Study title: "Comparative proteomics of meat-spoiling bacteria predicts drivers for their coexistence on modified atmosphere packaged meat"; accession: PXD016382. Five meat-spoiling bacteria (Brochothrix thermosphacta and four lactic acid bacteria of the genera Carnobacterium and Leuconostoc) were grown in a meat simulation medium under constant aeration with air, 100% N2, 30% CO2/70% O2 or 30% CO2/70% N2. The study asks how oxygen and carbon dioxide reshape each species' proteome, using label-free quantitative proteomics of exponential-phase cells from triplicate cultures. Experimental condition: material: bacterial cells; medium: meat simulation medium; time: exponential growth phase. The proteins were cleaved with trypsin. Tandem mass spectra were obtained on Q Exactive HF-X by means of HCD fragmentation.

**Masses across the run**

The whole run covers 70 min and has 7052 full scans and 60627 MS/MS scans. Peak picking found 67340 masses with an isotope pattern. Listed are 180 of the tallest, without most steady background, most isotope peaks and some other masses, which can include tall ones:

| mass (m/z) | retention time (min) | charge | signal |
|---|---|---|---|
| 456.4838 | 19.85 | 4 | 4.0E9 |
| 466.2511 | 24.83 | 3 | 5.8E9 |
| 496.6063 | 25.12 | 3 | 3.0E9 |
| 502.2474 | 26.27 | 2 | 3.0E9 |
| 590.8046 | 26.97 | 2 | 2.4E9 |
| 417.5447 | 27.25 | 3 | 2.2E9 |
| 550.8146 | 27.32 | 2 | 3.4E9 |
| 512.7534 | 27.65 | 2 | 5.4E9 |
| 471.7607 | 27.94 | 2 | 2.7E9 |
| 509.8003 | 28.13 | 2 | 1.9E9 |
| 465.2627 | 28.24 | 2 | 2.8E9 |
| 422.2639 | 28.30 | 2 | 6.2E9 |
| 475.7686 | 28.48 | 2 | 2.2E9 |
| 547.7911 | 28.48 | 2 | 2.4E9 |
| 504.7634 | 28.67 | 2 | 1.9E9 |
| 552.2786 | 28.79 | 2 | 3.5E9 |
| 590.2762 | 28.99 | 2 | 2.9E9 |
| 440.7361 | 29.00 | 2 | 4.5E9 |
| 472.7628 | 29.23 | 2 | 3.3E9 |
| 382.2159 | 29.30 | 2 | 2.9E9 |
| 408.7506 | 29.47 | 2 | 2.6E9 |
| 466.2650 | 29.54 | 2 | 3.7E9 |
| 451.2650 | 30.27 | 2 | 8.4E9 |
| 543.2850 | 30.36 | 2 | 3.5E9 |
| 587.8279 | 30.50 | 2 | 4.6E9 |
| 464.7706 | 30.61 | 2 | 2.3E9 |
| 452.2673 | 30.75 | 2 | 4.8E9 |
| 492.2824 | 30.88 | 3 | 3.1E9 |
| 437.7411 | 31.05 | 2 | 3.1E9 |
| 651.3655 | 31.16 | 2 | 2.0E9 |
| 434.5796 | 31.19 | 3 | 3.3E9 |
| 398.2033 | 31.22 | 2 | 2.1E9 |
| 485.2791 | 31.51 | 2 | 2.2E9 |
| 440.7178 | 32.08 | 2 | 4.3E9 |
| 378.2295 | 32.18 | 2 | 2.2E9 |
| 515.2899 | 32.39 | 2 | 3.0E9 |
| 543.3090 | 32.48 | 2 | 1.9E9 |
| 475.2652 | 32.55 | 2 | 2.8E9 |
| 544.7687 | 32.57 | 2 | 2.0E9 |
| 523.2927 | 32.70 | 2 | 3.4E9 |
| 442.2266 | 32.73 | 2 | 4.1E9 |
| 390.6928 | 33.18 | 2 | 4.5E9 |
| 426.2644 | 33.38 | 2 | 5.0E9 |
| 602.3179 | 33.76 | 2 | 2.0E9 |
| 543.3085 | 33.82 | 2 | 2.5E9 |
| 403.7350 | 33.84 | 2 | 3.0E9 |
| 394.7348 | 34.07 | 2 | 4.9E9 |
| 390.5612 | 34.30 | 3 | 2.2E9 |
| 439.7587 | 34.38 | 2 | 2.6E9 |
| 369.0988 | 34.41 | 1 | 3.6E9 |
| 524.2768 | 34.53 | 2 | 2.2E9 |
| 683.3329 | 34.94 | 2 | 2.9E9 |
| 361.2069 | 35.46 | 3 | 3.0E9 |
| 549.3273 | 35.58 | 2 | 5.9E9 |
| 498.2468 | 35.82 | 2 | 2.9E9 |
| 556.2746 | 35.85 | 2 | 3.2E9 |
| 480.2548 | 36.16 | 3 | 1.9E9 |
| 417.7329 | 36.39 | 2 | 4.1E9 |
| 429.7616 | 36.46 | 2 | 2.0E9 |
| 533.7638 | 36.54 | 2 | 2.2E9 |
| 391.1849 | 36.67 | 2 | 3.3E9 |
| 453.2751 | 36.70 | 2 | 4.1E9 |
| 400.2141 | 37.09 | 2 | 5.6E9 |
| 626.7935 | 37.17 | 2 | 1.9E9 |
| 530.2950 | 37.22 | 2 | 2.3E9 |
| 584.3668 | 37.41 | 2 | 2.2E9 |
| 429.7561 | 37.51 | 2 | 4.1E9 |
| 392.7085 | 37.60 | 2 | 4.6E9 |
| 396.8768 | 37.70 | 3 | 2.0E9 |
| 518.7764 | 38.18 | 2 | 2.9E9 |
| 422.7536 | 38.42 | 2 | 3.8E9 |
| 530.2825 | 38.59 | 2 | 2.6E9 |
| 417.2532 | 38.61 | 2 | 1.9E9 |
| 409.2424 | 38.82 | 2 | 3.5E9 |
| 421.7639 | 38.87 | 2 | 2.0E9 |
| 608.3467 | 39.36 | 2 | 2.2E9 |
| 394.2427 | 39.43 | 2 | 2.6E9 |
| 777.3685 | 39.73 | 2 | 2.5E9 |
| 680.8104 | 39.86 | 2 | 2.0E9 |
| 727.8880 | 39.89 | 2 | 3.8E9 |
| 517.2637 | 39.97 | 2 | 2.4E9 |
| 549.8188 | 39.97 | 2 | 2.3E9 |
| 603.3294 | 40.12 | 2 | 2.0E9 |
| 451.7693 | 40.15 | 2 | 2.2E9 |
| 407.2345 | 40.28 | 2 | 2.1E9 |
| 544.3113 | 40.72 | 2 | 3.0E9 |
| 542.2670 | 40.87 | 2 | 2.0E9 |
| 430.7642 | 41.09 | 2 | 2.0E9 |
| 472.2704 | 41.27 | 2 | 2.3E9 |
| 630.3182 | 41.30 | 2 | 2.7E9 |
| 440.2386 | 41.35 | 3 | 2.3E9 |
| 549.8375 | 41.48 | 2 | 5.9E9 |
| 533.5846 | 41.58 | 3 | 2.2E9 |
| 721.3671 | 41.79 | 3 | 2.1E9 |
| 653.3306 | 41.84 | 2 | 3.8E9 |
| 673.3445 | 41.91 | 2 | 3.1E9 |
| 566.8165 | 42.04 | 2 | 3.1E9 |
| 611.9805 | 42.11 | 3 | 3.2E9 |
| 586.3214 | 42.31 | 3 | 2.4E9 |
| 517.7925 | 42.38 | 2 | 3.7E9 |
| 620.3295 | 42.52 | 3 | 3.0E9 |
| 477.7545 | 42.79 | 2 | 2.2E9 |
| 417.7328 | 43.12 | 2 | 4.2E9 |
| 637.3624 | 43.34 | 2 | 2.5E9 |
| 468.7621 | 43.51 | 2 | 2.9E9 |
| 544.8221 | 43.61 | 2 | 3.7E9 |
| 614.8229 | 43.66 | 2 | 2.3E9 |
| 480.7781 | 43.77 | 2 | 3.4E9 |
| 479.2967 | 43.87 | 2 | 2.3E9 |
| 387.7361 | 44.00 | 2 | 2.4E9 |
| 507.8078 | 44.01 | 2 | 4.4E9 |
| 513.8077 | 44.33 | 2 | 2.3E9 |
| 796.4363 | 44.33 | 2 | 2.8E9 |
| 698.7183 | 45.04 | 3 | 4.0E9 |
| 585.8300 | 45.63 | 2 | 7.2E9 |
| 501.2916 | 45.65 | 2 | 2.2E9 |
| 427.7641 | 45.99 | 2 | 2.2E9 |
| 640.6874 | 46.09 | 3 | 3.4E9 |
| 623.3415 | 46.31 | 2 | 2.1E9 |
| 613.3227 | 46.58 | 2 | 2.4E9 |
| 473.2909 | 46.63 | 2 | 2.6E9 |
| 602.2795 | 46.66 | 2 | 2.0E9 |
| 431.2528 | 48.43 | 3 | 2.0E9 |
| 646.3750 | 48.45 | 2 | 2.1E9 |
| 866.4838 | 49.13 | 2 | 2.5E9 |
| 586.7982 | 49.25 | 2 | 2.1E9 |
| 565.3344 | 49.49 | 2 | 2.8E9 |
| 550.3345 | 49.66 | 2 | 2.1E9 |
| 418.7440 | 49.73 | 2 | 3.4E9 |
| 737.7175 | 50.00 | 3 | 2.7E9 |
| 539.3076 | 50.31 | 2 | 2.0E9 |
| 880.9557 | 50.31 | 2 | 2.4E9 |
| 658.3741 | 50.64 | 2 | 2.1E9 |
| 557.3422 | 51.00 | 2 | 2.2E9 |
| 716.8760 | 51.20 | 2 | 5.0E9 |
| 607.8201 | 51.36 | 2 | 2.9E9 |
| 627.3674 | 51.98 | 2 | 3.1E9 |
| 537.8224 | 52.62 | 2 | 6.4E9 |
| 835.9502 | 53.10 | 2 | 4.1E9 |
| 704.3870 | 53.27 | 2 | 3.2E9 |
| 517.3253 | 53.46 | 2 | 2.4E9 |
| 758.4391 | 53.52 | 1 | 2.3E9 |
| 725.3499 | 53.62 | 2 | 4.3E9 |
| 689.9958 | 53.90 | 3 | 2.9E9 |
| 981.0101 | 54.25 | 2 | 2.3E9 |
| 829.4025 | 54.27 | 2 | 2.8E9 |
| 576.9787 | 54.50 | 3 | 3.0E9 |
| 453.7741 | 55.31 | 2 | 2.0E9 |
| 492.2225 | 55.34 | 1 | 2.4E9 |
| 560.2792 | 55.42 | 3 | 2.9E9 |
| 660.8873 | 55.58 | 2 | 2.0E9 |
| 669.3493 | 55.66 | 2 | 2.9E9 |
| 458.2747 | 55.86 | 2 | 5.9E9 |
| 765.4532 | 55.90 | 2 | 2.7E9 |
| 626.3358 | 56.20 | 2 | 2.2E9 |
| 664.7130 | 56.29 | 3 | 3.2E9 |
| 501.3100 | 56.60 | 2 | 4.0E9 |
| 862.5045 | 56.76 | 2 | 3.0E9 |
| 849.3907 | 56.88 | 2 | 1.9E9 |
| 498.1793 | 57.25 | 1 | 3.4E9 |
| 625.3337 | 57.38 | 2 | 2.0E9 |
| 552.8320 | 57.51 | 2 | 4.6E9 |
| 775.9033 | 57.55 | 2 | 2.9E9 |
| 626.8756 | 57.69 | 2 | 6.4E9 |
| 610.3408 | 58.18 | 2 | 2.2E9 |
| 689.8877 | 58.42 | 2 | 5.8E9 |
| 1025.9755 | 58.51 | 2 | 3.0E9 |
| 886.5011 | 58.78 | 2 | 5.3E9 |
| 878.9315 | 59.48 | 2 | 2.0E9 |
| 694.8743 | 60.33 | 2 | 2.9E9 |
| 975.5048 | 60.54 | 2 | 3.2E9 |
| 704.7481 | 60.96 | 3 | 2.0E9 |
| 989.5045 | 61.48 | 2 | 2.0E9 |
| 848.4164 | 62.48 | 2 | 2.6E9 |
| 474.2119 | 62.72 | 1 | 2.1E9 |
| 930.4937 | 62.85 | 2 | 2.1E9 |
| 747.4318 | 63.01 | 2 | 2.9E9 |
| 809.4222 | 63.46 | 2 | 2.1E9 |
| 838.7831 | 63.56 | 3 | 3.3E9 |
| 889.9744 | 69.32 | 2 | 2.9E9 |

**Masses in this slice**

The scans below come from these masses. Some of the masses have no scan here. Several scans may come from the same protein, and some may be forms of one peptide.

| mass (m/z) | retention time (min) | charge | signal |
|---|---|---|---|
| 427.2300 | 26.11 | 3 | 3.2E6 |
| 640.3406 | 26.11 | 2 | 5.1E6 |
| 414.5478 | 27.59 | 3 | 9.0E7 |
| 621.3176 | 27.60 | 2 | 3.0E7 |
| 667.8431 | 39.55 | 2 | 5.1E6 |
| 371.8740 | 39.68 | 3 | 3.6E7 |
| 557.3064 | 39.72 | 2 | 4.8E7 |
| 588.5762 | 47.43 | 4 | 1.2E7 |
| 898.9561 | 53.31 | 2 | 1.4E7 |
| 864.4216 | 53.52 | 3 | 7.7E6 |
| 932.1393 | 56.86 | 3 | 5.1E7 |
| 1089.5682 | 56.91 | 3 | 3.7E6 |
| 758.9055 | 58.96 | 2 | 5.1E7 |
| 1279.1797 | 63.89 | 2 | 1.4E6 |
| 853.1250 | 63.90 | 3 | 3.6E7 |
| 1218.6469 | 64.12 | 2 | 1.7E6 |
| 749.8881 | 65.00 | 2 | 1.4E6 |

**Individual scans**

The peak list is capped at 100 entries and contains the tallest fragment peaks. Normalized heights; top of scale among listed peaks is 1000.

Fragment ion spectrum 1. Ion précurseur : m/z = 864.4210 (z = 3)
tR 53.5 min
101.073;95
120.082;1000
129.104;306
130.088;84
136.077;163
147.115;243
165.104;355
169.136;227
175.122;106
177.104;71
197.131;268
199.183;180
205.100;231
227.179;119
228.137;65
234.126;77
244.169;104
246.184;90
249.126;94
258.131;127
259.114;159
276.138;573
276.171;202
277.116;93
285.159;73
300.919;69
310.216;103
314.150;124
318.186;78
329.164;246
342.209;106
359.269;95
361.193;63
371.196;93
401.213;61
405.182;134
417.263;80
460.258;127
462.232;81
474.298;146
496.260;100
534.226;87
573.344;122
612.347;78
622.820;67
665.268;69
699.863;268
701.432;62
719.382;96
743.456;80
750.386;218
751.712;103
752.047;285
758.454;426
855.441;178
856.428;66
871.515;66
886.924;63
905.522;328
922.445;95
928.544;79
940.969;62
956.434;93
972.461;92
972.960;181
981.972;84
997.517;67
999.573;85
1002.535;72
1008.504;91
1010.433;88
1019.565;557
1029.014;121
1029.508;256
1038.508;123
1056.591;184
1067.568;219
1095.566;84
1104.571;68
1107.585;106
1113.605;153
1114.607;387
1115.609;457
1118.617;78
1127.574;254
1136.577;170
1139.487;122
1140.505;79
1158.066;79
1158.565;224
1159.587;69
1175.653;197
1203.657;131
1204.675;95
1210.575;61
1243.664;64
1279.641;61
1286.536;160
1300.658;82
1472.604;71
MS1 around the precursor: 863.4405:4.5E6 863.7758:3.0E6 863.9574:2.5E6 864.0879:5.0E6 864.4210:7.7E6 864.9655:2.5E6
Explained peaks: imm. F (120.082); b2 (276.138); y9 (1019.565); y7 (758.454); y8 (905.522); y1-H2O (129.104); y19 2+ M+1 (1029.508); y1 (147.115); y21 2+ M+1 (1158.565); y11 (1175.653); imm. Y (136.077); b2-NH3 (259.114); y4 (474.298); b3 (405.182); b2-H2O (258.131); y19 2+ (1029.014); y6-H2O 2+ (342.209); y3 (359.269); imm. Q (101.073); b7 (956.434); y2 (246.184); b4 (534.226); y1-NH3 (130.088); y21 2+ (1158.066); internal-GNI (285.159); y9-NH3 (1002.535); b13 (1472.604); b5 (665.268); internal-AGV (228.137); internal-VNF (361.193); y6 (701.432)
Call: FQEEMKYN[+0.9840]GESAGVNFGNIDLVK as its M+1 isotope
Conf.: high, 90%

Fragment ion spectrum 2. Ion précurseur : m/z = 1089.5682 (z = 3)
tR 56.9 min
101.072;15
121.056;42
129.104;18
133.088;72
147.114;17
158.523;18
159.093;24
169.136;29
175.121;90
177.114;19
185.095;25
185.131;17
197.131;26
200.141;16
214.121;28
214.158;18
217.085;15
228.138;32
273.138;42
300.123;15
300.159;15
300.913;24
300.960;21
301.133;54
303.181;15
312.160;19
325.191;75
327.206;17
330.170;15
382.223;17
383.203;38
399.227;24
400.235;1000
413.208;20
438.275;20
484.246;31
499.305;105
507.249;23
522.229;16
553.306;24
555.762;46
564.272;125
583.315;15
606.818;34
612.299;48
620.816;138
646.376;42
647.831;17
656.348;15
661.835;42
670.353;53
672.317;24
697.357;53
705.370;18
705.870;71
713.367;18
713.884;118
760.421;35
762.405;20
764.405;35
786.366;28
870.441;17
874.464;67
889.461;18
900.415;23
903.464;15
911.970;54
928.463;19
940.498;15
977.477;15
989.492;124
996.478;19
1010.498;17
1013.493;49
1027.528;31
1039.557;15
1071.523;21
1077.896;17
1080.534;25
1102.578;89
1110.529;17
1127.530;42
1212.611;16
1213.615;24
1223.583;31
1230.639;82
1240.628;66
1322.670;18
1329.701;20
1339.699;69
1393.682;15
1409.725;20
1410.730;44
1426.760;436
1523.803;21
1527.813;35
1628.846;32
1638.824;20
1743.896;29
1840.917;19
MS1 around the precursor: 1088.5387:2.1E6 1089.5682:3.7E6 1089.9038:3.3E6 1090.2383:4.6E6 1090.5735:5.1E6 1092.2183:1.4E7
Explained peaks: y3 (400.235); y12 (1426.760); b10 2+ (620.816); b9 2+ (564.272); y8 (989.492); y12 2+ (713.884); y4 (499.305); y1 (175.121); y9 (1102.578); y10 (1230.639); internal-PVQ (325.191); b12 2+ (705.870); b11 (1339.699); y7 (874.464); b10 (1240.628); b2 (301.133); b16-H2O 2+ (911.970); b11 2+ (670.353); b12-NH3 2+ (697.357); b8 (1013.493); b10-NH3 2+ (612.299); b9-NH3 2+ (555.762); b12 (1410.730); b9 (1127.530); b11-NH3 2+ (661.835); y5 (646.376); a2 (273.138); y3-NH3 (383.203); y13 (1527.813); y6 (760.421); y13 2+ (764.405); y10-H2O 2+ (606.818); internal-NL (228.138); y14 (1628.846); b10-NH3 (1223.583); internal-PV-CO (169.136); y15 (1743.896); b6 (786.366); internal-PV (197.131); internal-VALD (399.227); imm. W (159.093); internal-PVQID (553.306); y10-NH3 (1213.615); b5 (672.317); b7 (900.415); b8 2+ (507.249); b13 (1523.803); y11 (1329.701); internal-PVQI (438.275); b14 (1638.824); b13 2+ (762.405); y12-NH3 (1409.725); b8-NH3 (996.478); internal-LDT-H2O (312.160); y12-NH3 2+ (705.370); b11-NH3 (1322.670); y3-H2O (382.223); internal-AL (185.131); internal-NIV (327.206); b15 2+ (870.441); internal-NL-CO (200.141); internal-DT (217.085); imm. Q (101.072); internal-ALD (300.159); y11-H2O 2+ (656.348); y2 (303.181); internal-LDT (330.170)
Call: NWNKENNLNIVALDTTPVQIDNNFVPQR
Conf.: very high, 99%

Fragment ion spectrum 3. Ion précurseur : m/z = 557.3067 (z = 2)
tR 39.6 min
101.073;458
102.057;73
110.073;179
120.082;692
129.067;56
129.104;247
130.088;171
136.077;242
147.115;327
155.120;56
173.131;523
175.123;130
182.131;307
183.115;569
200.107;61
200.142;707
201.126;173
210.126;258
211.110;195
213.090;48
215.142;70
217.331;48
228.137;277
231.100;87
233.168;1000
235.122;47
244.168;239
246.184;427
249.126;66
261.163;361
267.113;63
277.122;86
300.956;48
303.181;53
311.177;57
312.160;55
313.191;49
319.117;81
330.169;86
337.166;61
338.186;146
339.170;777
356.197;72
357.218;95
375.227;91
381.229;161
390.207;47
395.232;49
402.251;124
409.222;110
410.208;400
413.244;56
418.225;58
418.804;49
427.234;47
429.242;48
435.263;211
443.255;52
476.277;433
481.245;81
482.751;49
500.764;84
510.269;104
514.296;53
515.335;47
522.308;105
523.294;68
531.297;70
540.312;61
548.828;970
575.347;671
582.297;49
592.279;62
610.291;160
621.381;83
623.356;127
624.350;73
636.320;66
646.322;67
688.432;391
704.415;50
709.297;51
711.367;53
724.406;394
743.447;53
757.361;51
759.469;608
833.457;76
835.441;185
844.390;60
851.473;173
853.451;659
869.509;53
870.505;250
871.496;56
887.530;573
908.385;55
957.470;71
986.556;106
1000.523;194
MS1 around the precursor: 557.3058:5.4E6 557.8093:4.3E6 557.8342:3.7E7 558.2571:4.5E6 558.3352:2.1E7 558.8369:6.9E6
Explained peaks: a2 (233.168); imm. F (120.082); y7 (853.451); y6 (724.406); b2 (261.163); y1 (147.115); y1-H2O (129.104); y2 (244.168); y8 (1000.523); y7-H2O (835.441); imm. H (110.073); y1-NH3 (130.088); y3 (381.229); y5 (623.356); y4 (510.269); y8 2+ (500.764); internal-TLEH (481.245); imm. E (102.057); y7-H2O 2+ (418.225); y5-H2O 2+ (303.181); y7 2+ (427.234); b3 (390.207)
Call: LFETLEHPK
Conf.: very high, 99%
Probably mixed in: QVQAIVTEVK, charge 2, m/z 557.84; its peaks: b2 (228.137); y2 (246.184); b3 (356.197); y3 (375.227); y4 (476.277); y5 (575.347); y6 (688.432); y7 (759.469); y8 (887.530)

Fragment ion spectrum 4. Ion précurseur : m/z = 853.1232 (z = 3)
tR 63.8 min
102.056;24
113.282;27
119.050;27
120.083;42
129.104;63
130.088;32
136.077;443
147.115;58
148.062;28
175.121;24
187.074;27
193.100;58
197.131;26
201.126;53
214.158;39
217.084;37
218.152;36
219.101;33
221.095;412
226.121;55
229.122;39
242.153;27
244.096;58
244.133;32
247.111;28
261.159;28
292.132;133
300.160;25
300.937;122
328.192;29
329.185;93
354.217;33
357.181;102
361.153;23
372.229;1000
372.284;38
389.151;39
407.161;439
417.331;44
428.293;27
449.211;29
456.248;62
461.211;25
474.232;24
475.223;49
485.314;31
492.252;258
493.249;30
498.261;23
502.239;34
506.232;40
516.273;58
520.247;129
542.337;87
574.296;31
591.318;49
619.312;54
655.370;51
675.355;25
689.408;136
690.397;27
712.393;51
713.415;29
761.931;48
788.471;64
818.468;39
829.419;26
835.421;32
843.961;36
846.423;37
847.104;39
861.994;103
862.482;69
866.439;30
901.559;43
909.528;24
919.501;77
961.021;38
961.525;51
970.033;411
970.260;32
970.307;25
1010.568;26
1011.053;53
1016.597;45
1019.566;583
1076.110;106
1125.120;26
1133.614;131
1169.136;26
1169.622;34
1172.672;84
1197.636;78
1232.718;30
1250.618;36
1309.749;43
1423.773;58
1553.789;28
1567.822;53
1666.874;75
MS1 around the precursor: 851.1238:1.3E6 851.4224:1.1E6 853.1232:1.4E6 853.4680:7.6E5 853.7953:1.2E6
Explained peaks: y4 (372.229); y20 2+ (1019.566); imm. Y (136.077); b4 (407.161); b2 (221.095); y19 2+ (970.033); a5 (492.252); y7 (689.408); b3 (292.132); y22 2+ (1133.614); b5 (520.247); y21 2+ (1076.110); y17 2+ (861.994); internal-GADI (357.181); y6 (542.337); y12 (1172.672); y24 2+ (1197.636); y18 2+ (919.501); y8 (788.471); y1-H2O (129.104); a2 (193.100); y1 (147.115); internal-GAD (244.096); y14 (1423.773); internal-PGA (226.121); b6 (619.312); y2-NH3 (201.126); y20-NH3 2+ (1011.053); y19-NH3 2+ (961.525); y14 2+ (712.393); y13 2+ (655.370); a6 (591.318); y15 2+ (761.931); y10 (1016.597); y9 (901.559); y13 (1309.749); imm. F (120.083); internal-DI (229.122); b4-H2O (389.151); y16 2+ (818.468); prec-H2O 3+ (847.104); y19-H2O 2+ (961.021); internal-TD (217.084); y2 (218.152); b5-H2O (502.239); y4-H2O (354.217); y1-NH3 (130.088); y5 (485.314); internal-DIV (328.192); internal-AD (187.074); y23 2+ (1169.136); y20-H2O 2+ (1010.568); y22-NH3 2+ (1125.120); internal-ADI (300.160)
Call: YGADIVTDSLVNHGVDLVFGIPGAK
Conf.: very high, 99%

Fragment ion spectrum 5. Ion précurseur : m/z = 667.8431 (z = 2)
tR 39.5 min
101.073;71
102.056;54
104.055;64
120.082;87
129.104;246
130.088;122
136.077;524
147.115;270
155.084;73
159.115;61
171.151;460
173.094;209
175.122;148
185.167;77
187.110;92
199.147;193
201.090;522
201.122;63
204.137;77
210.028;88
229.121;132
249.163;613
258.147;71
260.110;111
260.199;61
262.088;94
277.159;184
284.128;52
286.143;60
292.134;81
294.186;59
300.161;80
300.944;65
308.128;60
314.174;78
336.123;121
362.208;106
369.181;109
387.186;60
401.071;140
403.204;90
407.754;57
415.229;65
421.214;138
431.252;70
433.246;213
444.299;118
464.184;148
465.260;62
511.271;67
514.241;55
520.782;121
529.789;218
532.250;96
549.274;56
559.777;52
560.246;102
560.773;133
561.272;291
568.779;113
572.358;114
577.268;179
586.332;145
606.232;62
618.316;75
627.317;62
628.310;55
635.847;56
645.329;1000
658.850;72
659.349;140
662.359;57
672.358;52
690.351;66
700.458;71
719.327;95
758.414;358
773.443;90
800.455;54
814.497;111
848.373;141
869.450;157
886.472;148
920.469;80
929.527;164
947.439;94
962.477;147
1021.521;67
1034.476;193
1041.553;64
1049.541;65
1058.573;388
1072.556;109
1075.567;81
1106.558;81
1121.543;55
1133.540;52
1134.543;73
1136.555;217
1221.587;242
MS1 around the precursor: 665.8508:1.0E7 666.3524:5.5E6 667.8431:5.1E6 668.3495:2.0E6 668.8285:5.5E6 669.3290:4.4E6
Explained peaks: y6 (645.329); imm. Y (136.077); y7 (758.414); y1 (147.115); y1-H2O (129.104); y11 (1221.587); y4 (433.246); b5 (577.268); y8-NH3 (869.450); y8 (886.472); internal-N[+0.9840]GYQ (464.184); b2 (229.121); y1-NH3 (130.088); internal-N[+0.9840]GY (336.123); y3 (362.208); b5-NH3 (560.246); y10 (1106.558); a3 (258.147); imm. Q (101.073); b6 (690.351); y9 (1049.541); y6-H2O (627.317); b3 (286.143); a6 (662.359); a5 (549.274); internal-PDA (284.128)
Call: IN[+0.9840]GYQLPDASQK
Conf.: very high, 99%

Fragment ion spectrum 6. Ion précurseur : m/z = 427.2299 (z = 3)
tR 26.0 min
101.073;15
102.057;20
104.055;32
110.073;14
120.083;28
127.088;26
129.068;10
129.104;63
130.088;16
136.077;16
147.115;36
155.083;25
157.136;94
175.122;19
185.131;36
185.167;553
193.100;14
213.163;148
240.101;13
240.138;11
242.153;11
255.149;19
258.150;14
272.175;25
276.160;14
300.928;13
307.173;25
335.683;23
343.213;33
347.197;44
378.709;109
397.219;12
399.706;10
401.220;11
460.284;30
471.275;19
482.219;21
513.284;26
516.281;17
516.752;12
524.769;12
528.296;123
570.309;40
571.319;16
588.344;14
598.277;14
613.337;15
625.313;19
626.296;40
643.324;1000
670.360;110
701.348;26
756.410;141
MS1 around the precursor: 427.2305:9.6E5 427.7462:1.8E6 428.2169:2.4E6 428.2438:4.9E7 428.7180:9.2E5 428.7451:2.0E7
Explained peaks: y1-H2O (129.104); y3 (347.197); y1 (147.115); imm. M (104.055); y4 (460.284); imm. E (102.057); y5-NH3 (571.319); y1-NH3 (130.088); imm. Q (101.073); y5 (588.344); y2 (276.160); y2-H2O (258.150)
Call: MKTTTEQIAEK
Conf.: high, 90%

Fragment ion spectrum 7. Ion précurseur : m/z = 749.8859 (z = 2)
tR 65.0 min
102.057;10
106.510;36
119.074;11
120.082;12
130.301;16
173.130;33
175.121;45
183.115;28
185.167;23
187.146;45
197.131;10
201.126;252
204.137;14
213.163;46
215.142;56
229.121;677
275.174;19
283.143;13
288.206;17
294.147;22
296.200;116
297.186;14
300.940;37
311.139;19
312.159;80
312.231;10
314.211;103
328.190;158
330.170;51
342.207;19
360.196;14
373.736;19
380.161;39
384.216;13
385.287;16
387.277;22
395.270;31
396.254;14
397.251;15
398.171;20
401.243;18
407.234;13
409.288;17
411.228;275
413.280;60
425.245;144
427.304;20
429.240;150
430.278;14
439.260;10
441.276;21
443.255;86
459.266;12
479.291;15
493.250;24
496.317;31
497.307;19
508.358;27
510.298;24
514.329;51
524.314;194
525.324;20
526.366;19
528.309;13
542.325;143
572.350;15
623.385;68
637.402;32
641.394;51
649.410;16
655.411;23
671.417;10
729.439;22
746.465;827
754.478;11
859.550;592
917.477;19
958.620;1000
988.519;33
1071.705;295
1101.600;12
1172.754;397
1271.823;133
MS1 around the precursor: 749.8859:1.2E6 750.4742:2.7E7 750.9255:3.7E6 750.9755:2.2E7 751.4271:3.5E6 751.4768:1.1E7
Explained peaks: b5-H2O (380.161); y9 (988.519); b6-H2O (493.250); b5 (398.171); b4 (311.139); y3 (275.174); y8 (917.477); y2 (204.137); a4 (283.143); y10 (1101.600)
Call: [-17.0265]-QGAASLADLDWLAGK
Conf.: high, 90%
Probably mixed in: VEVTIVLPYVVLR, charge 2, m/z 750.47; its peaks: y1 (175.121); b2 (229.121); y2 (288.206); b3 (328.190); y3 (387.277); b4 (429.240); b5 (542.325); b6 (641.394); y5 (649.410); y6 (746.465); b7 (754.478); y7 (859.550); y8 (958.620); y9 (1071.705); y10 (1172.754); y11 (1271.823)

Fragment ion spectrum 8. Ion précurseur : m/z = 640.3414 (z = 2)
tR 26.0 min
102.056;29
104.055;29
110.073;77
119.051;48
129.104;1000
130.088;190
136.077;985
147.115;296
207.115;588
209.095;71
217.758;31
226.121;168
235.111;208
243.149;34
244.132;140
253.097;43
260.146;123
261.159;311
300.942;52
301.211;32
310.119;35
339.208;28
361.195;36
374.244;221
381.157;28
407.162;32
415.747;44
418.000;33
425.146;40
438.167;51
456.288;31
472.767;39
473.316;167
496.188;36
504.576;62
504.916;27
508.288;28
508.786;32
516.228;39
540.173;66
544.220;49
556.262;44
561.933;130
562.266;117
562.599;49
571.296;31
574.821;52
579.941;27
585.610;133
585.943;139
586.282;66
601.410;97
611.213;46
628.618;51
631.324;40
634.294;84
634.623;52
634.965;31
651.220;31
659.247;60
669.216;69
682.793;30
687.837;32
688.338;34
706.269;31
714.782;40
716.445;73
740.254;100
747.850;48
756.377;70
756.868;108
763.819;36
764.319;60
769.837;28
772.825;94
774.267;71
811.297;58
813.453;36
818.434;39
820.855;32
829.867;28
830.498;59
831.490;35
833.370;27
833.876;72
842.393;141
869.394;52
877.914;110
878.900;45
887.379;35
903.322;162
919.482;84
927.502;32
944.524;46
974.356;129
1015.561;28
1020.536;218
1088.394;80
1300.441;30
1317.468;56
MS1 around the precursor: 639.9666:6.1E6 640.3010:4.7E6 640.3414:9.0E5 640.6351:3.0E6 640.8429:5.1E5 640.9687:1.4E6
Explained peaks: y1-H2O (129.104); y1 (147.115); y9 (1020.536); y1-NH3 (130.088); b2 (260.146); y8 (919.482); y10 2+ (574.821); y7 (818.434); b3 (361.195); imm. E (102.056); imm. M (104.055)
Call: MKTTTEQIAEK
Conf.: high, 90%

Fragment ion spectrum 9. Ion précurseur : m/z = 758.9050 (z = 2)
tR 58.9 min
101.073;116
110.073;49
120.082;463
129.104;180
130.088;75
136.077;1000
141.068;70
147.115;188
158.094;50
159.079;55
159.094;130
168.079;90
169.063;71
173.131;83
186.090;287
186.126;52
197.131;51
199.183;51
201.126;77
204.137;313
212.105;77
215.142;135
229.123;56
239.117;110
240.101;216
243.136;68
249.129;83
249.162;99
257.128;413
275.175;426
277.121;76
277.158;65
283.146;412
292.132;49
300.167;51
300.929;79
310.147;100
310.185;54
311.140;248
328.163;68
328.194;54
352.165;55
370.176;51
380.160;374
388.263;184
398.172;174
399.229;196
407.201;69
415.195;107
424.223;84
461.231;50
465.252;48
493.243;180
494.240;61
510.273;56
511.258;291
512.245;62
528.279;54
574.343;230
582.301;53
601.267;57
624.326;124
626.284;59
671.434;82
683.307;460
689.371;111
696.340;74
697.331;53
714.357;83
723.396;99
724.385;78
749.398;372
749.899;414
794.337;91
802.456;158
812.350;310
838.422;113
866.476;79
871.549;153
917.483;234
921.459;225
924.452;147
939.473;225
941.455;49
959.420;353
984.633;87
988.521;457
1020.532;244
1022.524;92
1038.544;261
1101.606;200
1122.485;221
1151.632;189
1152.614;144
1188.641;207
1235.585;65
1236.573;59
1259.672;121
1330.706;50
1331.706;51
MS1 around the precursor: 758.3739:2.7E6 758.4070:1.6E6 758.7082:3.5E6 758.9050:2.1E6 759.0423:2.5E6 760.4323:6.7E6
Explained peaks: y9 (988.521); y3 (275.175); prec-H2O 2+ M+1 (749.899); b3 (257.128); prec-H2O 2+ (749.398); y2 (204.137); b6-NH3 (511.258); b2 (186.090); b4-NH3 (311.140); y8 (917.483); y5 (574.343); b3-NH3 (240.101); y11 (1188.641); y10 (1101.606); y1 (147.115); y4 (388.263); y1-H2O (129.104); b5-NH3 (398.172); y7 (802.456); b10-H2O (924.452); imm. W (159.094); y12 (1259.672); a1 (101.073); y6 (689.371); b3-H2O (239.117); b5 (415.195); b2-H2O (168.079); b8 (714.357); y1-NH3 (130.088); b8-H2O (696.340); b2-NH3 (169.063); b4 (328.163); b6-H2O (510.273); b6 (528.279); b7-NH3 (582.301); y2-H2O (186.126); y13 M+1 (1331.706); a2 (158.094); y13 (1330.706)
Call: QGAASLADLDWLAGK as its M+1 isotope
Conf.: very high, 99%

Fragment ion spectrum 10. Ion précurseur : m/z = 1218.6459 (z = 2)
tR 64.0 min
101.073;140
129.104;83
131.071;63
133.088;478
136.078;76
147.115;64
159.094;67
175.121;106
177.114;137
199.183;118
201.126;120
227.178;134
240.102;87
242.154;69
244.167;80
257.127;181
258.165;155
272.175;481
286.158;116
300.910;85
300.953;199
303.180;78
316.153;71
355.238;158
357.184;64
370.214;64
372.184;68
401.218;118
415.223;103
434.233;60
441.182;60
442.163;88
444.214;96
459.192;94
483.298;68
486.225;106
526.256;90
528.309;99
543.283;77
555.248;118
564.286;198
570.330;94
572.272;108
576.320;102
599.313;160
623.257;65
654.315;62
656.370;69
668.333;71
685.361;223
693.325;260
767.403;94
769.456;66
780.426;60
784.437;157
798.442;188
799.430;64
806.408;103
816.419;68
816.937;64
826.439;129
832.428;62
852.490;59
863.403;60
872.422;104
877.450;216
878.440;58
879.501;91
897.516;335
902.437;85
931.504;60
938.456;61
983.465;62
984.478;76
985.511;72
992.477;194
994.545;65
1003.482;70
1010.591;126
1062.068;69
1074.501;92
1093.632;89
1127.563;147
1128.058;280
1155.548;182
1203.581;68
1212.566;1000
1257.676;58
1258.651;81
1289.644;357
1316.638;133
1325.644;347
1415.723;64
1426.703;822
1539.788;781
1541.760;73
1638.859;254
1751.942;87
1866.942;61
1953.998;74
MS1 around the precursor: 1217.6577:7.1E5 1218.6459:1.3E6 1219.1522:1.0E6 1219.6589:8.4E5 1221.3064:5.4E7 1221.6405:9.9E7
Explained peaks: y10 (1212.566); y12 (1426.703); y13 (1539.788); y2 (272.175); y11 (1325.644); b8 (897.516); y5 (693.325); y14 (1638.859); b6 (685.361); y7 (877.450); y4 (564.286); y8 (992.477); b7 (798.442); y9 (1155.548); internal-QQ (257.127); b3 (355.238); imm. Q (101.073); b2 (227.178); b9 (1010.591); a2 (199.183); y3 (401.218); y1 (175.121); y6 (806.408); internal-SDLV (415.223); internal-QSDL (444.214); internal-QQSD (459.192); b5 (570.330); b8-H2O (879.501); b10-H2O (1093.632); y15 (1751.942); imm. Y (136.078); y17 (1953.998); b6-NH3 (668.333); internal-SDL (316.153); internal-LQ (242.154); b4 (483.298); internal-LQQ (370.214); b7-H2O (780.426)
Call: LLQQSDLVITLGYDAIEYEPR
Conf.: high, 90%

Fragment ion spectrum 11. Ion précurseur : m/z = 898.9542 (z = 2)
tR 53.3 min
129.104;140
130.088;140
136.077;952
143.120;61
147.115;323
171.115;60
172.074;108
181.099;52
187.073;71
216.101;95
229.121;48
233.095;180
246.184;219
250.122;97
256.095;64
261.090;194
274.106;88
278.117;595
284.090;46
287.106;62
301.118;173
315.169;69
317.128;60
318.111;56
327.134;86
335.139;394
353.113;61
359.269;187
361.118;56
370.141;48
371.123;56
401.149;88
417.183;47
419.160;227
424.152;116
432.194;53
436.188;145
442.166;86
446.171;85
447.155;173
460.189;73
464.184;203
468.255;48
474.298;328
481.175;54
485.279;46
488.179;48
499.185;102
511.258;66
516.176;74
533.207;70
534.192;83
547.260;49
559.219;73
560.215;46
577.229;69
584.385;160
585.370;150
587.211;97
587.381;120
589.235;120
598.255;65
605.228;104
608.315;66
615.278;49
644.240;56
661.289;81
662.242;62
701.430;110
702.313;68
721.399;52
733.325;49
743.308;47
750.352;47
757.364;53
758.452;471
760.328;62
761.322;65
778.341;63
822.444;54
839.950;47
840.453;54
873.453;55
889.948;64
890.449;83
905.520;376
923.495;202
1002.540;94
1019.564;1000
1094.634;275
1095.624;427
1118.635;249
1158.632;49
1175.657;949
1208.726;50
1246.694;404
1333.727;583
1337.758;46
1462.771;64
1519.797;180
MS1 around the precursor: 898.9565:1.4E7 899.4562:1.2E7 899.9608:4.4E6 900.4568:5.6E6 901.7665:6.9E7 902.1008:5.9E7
Explained peaks: y9 (1019.564); imm. Y (136.077); y11 (1175.657); b2 (278.117); y13 (1333.727); y7 (758.452); y12 (1246.694); b3 (335.139); y8 (905.520); y4 (474.298); y1 (147.115); y10 (1118.635); y2 (246.184); b4 (464.184); b2-NH3 (261.090); y3 (359.269); y15 (1519.797); b4-NH3 (447.155); internal-NGE (301.118); a4 (436.188); y1-NH3 (130.088); y1-H2O (129.104); y5 (587.381); y6 (701.430); internal-NG (172.074); b6-NH3 (605.228); a2 (250.122); internal-SAG (216.101); y9-NH3 (1002.540); internal-GES (274.106); b4-H2O (446.171); b5-NH3 (534.192); prec-NH3 2+ (890.449); internal-GE (187.073); b5-H2O (533.207); internal-SAGV (315.169); b8-NH3 (761.322); y14 (1462.771); prec-H2O 2+ (889.948); internal-GES-H2O (256.095); b8 (778.341); b8-H2O (760.328); b3-H2O (317.128); b3-NH3 (318.111); y11-NH3 (1158.632); internal-ID (229.121); a8 (750.352)
Call: YNGESAGVNFGNIDLVK
Conf.: very high, 98%
Probably mixed in: GDMGVEIPAENVPLVQK, charge 2, m/z 898.48; its peaks: b5 (460.189); y5 (584.385); b6 (589.235); y10 (1094.634)

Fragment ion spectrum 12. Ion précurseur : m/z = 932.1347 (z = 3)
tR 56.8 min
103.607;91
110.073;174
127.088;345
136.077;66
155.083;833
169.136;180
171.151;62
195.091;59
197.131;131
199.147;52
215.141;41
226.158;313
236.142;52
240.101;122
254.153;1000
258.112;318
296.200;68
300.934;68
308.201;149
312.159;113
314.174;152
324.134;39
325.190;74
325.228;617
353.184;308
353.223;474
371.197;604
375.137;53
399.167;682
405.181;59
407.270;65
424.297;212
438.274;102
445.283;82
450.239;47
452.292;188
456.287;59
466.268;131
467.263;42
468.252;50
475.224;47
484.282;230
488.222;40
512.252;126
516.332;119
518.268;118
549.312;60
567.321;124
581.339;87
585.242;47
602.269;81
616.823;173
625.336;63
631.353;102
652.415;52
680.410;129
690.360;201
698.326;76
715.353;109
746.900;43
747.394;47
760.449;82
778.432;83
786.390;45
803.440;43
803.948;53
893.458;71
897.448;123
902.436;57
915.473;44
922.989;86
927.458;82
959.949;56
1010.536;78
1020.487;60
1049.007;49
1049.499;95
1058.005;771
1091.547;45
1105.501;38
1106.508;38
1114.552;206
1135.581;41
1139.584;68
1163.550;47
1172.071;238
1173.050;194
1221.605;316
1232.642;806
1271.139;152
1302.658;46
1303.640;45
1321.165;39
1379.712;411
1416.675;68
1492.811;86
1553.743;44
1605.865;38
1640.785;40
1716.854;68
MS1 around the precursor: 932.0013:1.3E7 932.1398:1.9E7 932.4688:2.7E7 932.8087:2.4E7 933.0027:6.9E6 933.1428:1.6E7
Explained peaks: b3 (254.153); b2 (155.083); y19 2+ (1058.005); y4 (399.167); a4 (325.228); b4 (353.223); a2 (127.088); y22 2+ (1221.605); a3 (226.158); y21 2+ (1172.071); a5 (424.297); y20 2+ (1114.552); b5 (452.292); internal-PV-CO (169.136); imm. H (110.073); y23 2+ (1271.139); internal-VVD (314.174); internal-PV (197.131); b7 (680.410); y5 (512.252); b6 (567.321); y9 (897.448); internal-PVD (312.159); y19-NH3 2+ (1049.499); y10 (1010.536); y11 (1139.584); internal-PVV (296.200); y13 (1416.675); imm. Y (136.077); y6 (625.336); internal-VV-CO (171.151); b6-H2O (549.312); internal-HG (195.091); y16 2+ (902.436); y17 2+ (959.949); b3-H2O (236.142); internal-VV (199.147); a7 (652.415); y19-H2O 2+ (1049.007); internal-PVDY (475.224); y21-NH3 2+ (1163.550); y12 (1302.658); y14 (1553.743); y15 (1640.785); internal-HGE (324.134)
Call: GPVVVDIPVDYSHNYELGSQLIHGEG
Conf.: high, 90%

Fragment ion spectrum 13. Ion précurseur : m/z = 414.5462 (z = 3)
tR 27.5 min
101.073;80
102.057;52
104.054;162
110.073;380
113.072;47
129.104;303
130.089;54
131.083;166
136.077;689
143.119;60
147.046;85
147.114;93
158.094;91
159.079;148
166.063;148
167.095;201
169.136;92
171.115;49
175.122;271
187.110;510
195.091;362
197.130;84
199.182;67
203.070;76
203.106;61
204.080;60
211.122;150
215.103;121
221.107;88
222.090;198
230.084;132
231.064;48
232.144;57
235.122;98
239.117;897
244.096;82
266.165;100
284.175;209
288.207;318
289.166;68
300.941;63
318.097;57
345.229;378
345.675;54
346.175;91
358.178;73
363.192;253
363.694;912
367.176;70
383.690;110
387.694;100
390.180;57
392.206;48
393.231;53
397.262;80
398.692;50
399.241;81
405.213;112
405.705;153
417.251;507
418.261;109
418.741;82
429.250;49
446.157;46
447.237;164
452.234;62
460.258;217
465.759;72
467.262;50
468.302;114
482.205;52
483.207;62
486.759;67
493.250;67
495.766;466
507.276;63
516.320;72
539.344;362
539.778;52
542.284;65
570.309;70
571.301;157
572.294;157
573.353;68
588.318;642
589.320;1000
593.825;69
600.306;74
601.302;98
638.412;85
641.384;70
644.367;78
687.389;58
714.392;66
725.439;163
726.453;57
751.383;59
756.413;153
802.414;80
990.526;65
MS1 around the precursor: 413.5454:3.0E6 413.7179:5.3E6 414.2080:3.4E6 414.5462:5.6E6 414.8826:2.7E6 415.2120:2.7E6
Explained peaks: imm. H (110.073); y5 (539.344); y1-H2O (129.104); y2 (284.175); a2 (131.083); y7 (725.439); b2 (159.079); y4 (468.302); y2-H2O (266.165); y1 (147.114); y6 (638.412); y8-NH3 2+ (418.741); imm. Q (101.073); y3 (397.262); y10 2+ (542.284); y1-NH3 (130.089)
Call: ASDDQSVAALHK
Conf.: high, 90%

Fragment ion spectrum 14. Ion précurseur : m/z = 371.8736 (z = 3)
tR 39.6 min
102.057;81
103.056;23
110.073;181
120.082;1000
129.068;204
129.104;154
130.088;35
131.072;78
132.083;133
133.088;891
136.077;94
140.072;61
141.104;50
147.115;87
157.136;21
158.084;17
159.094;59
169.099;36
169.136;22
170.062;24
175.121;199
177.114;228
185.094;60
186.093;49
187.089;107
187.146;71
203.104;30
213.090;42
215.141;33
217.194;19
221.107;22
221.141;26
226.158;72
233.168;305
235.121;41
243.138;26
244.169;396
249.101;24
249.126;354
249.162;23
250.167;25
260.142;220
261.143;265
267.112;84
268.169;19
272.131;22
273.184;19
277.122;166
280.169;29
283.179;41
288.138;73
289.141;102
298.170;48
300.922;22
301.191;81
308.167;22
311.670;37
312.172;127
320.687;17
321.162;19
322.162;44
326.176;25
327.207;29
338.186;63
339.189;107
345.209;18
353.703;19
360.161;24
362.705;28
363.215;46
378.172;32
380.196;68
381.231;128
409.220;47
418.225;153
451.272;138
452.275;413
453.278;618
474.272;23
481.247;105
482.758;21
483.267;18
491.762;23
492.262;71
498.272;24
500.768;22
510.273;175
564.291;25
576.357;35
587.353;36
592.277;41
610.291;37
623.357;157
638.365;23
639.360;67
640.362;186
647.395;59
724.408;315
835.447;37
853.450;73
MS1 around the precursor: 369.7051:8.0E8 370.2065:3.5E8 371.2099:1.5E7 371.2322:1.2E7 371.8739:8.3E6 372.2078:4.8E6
Same neutral mass as scan 3, in a different charge state and at about the same time. Recurring here: scan 3's y1, y2, y3, y4, y5, y6, y7 and y8 2+.
Explained peaks: imm. F (120.082); y2 (244.169); y6 (724.408); a2 (233.168); imm. H (110.073); y4 (510.273); y5 (623.357); y1-H2O (129.104); y7-H2O 2+ (418.225); y3 (381.231); internal-TLEH (481.247); y1 (147.115); imm. E (102.057); y7 (853.450); y2-H2O (226.158); y4-H2O (492.262); internal-LEH (380.196); y3-H2O (363.215); y7-H2O (835.447); y1-NH3 (130.088); internal-FET (378.172); y6 2+ (362.705); internal-FET-H2O (360.161); y8-H2O 2+ (491.762); y8 2+ (500.768); y6-H2O 2+ (353.703)
Call: LFETLEHPK
Conf.: very high, 99%

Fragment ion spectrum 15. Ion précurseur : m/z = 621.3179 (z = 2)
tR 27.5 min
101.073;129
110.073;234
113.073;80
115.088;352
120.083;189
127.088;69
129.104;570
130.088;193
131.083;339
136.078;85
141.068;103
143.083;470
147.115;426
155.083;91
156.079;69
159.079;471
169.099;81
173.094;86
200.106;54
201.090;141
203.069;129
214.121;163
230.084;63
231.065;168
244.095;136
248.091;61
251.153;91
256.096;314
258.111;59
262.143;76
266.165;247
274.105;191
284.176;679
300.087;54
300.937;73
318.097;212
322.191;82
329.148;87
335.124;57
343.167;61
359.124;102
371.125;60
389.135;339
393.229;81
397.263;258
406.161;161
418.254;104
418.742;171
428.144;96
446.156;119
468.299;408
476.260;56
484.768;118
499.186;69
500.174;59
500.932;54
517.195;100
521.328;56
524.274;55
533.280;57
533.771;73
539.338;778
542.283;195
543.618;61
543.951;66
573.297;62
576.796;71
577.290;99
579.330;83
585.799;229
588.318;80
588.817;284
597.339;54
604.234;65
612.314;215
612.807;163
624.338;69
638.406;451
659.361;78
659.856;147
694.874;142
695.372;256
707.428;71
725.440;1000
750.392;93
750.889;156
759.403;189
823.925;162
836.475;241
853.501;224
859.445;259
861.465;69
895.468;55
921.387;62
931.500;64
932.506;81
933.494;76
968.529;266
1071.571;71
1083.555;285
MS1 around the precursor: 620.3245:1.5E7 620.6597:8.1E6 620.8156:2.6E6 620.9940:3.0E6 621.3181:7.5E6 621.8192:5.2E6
Same neutral mass as scan 13, at another charge and at about the same time. The peaks in common include scan 13's y1, y2, y3, y4, y5, y6, y7 and y10 2+.
Explained peaks: y7 (725.440); y5 (539.338); y2 (284.176); y1-H2O (129.104); b2 (159.079); internal-AA (143.083); y6 (638.406); y1 (147.115); y4 (468.299); internal-AA-CO (115.088); b4 (389.135); a2 (131.083); b3-H2O (256.096); y10 (1083.555); y9 (968.529); y3 (397.263); y2-H2O (266.165); y8-NH3 (836.475); imm. H (110.073); y11 2+ (585.799); y8 (853.501); prec-H2O 2+ (612.314); internal-SDD (318.097); y10 2+ (542.283); y1-NH3 (130.088); b3 (274.105); y8-NH3 2+ (418.742); internal-DD (231.065); prec-NH3 2+ (612.807); internal-DQ (244.095); imm. Q (101.073); internal-SD (203.069); internal-SDDQ (446.156); y9 2+ (484.768); b2-H2O (141.068); internal-DDQ (359.124); b5 (517.195); y11-NH3 2+ (577.290); internal-LH (251.153); internal-ALH (322.191); internal-AALH (393.229); y10-NH3 2+ (533.771); y11-H2O 2+ (576.796); y7-H2O (707.428); b5-H2O (499.186); b6 (604.234); b4-H2O (371.125); b5-NH3 (500.174); y10-H2O 2+ (533.280); y9-NH3 2+ (476.260); internal-SDD-H2O (300.087)
Call: ASDDQSVAALHK
Conf.: very high, 99%

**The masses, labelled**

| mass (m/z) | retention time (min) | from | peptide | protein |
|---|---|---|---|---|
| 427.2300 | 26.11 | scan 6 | MKTTTEQIAEK | Helix-turn-helix transcriptional regulator (A0A9Q3XTN0) |
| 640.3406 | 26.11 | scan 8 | MKTTTEQIAEK | Helix-turn-helix transcriptional regulator (A0A9Q3XTN0) |
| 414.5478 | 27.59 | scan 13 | ASDDQSVAALHK | alsS |
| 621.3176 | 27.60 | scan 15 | ASDDQSVAALHK | alsS |
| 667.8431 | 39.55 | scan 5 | IN[+0.9840]GYQLPDASQK | alsS |
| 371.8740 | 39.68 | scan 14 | LFETLEHPK | alsS |
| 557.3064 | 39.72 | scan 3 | LFETLEHPK | alsS |
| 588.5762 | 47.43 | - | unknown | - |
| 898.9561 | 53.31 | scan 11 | YNGESAGVNFGNIDLVK | alsS |
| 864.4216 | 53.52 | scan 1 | FQEEMKYN[+0.9840]GESAGVNFGNIDLVK as its M+1 isotope | alsS |
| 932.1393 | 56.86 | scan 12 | GPVVVDIPVDYSHNYELGSQLIHGEG | alsS |
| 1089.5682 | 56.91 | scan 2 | NWNKENNLNIVALDTTPVQIDNNFVPQR | alsS |
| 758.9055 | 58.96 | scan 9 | QGAASLADLDWLAGK as its M+1 isotope | alsS |
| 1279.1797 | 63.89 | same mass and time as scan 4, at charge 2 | YGADIVTDSLVNHGVDLVFGIPGAK | alsS |
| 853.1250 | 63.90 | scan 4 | YGADIVTDSLVNHGVDLVFGIPGAK | alsS |
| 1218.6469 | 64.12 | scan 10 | LLQQSDLVITLGYDAIEYEPR | alsS |
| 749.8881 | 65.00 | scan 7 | [-17.0265]-QGAASLADLDWLAGK | alsS |

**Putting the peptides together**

- Scans 1, 2, 3, 4, 5, 7, 9, 10, 11, 12, 13, 14 and 15: 10 peptides of Acetolactate synthase AlsS (alsS, A0ABS7V238). These scans cover residues 6-30, 34-42, 188-202, 217-228, 271-319, 336-347, 484-506 and 536-561 of its 561 residues.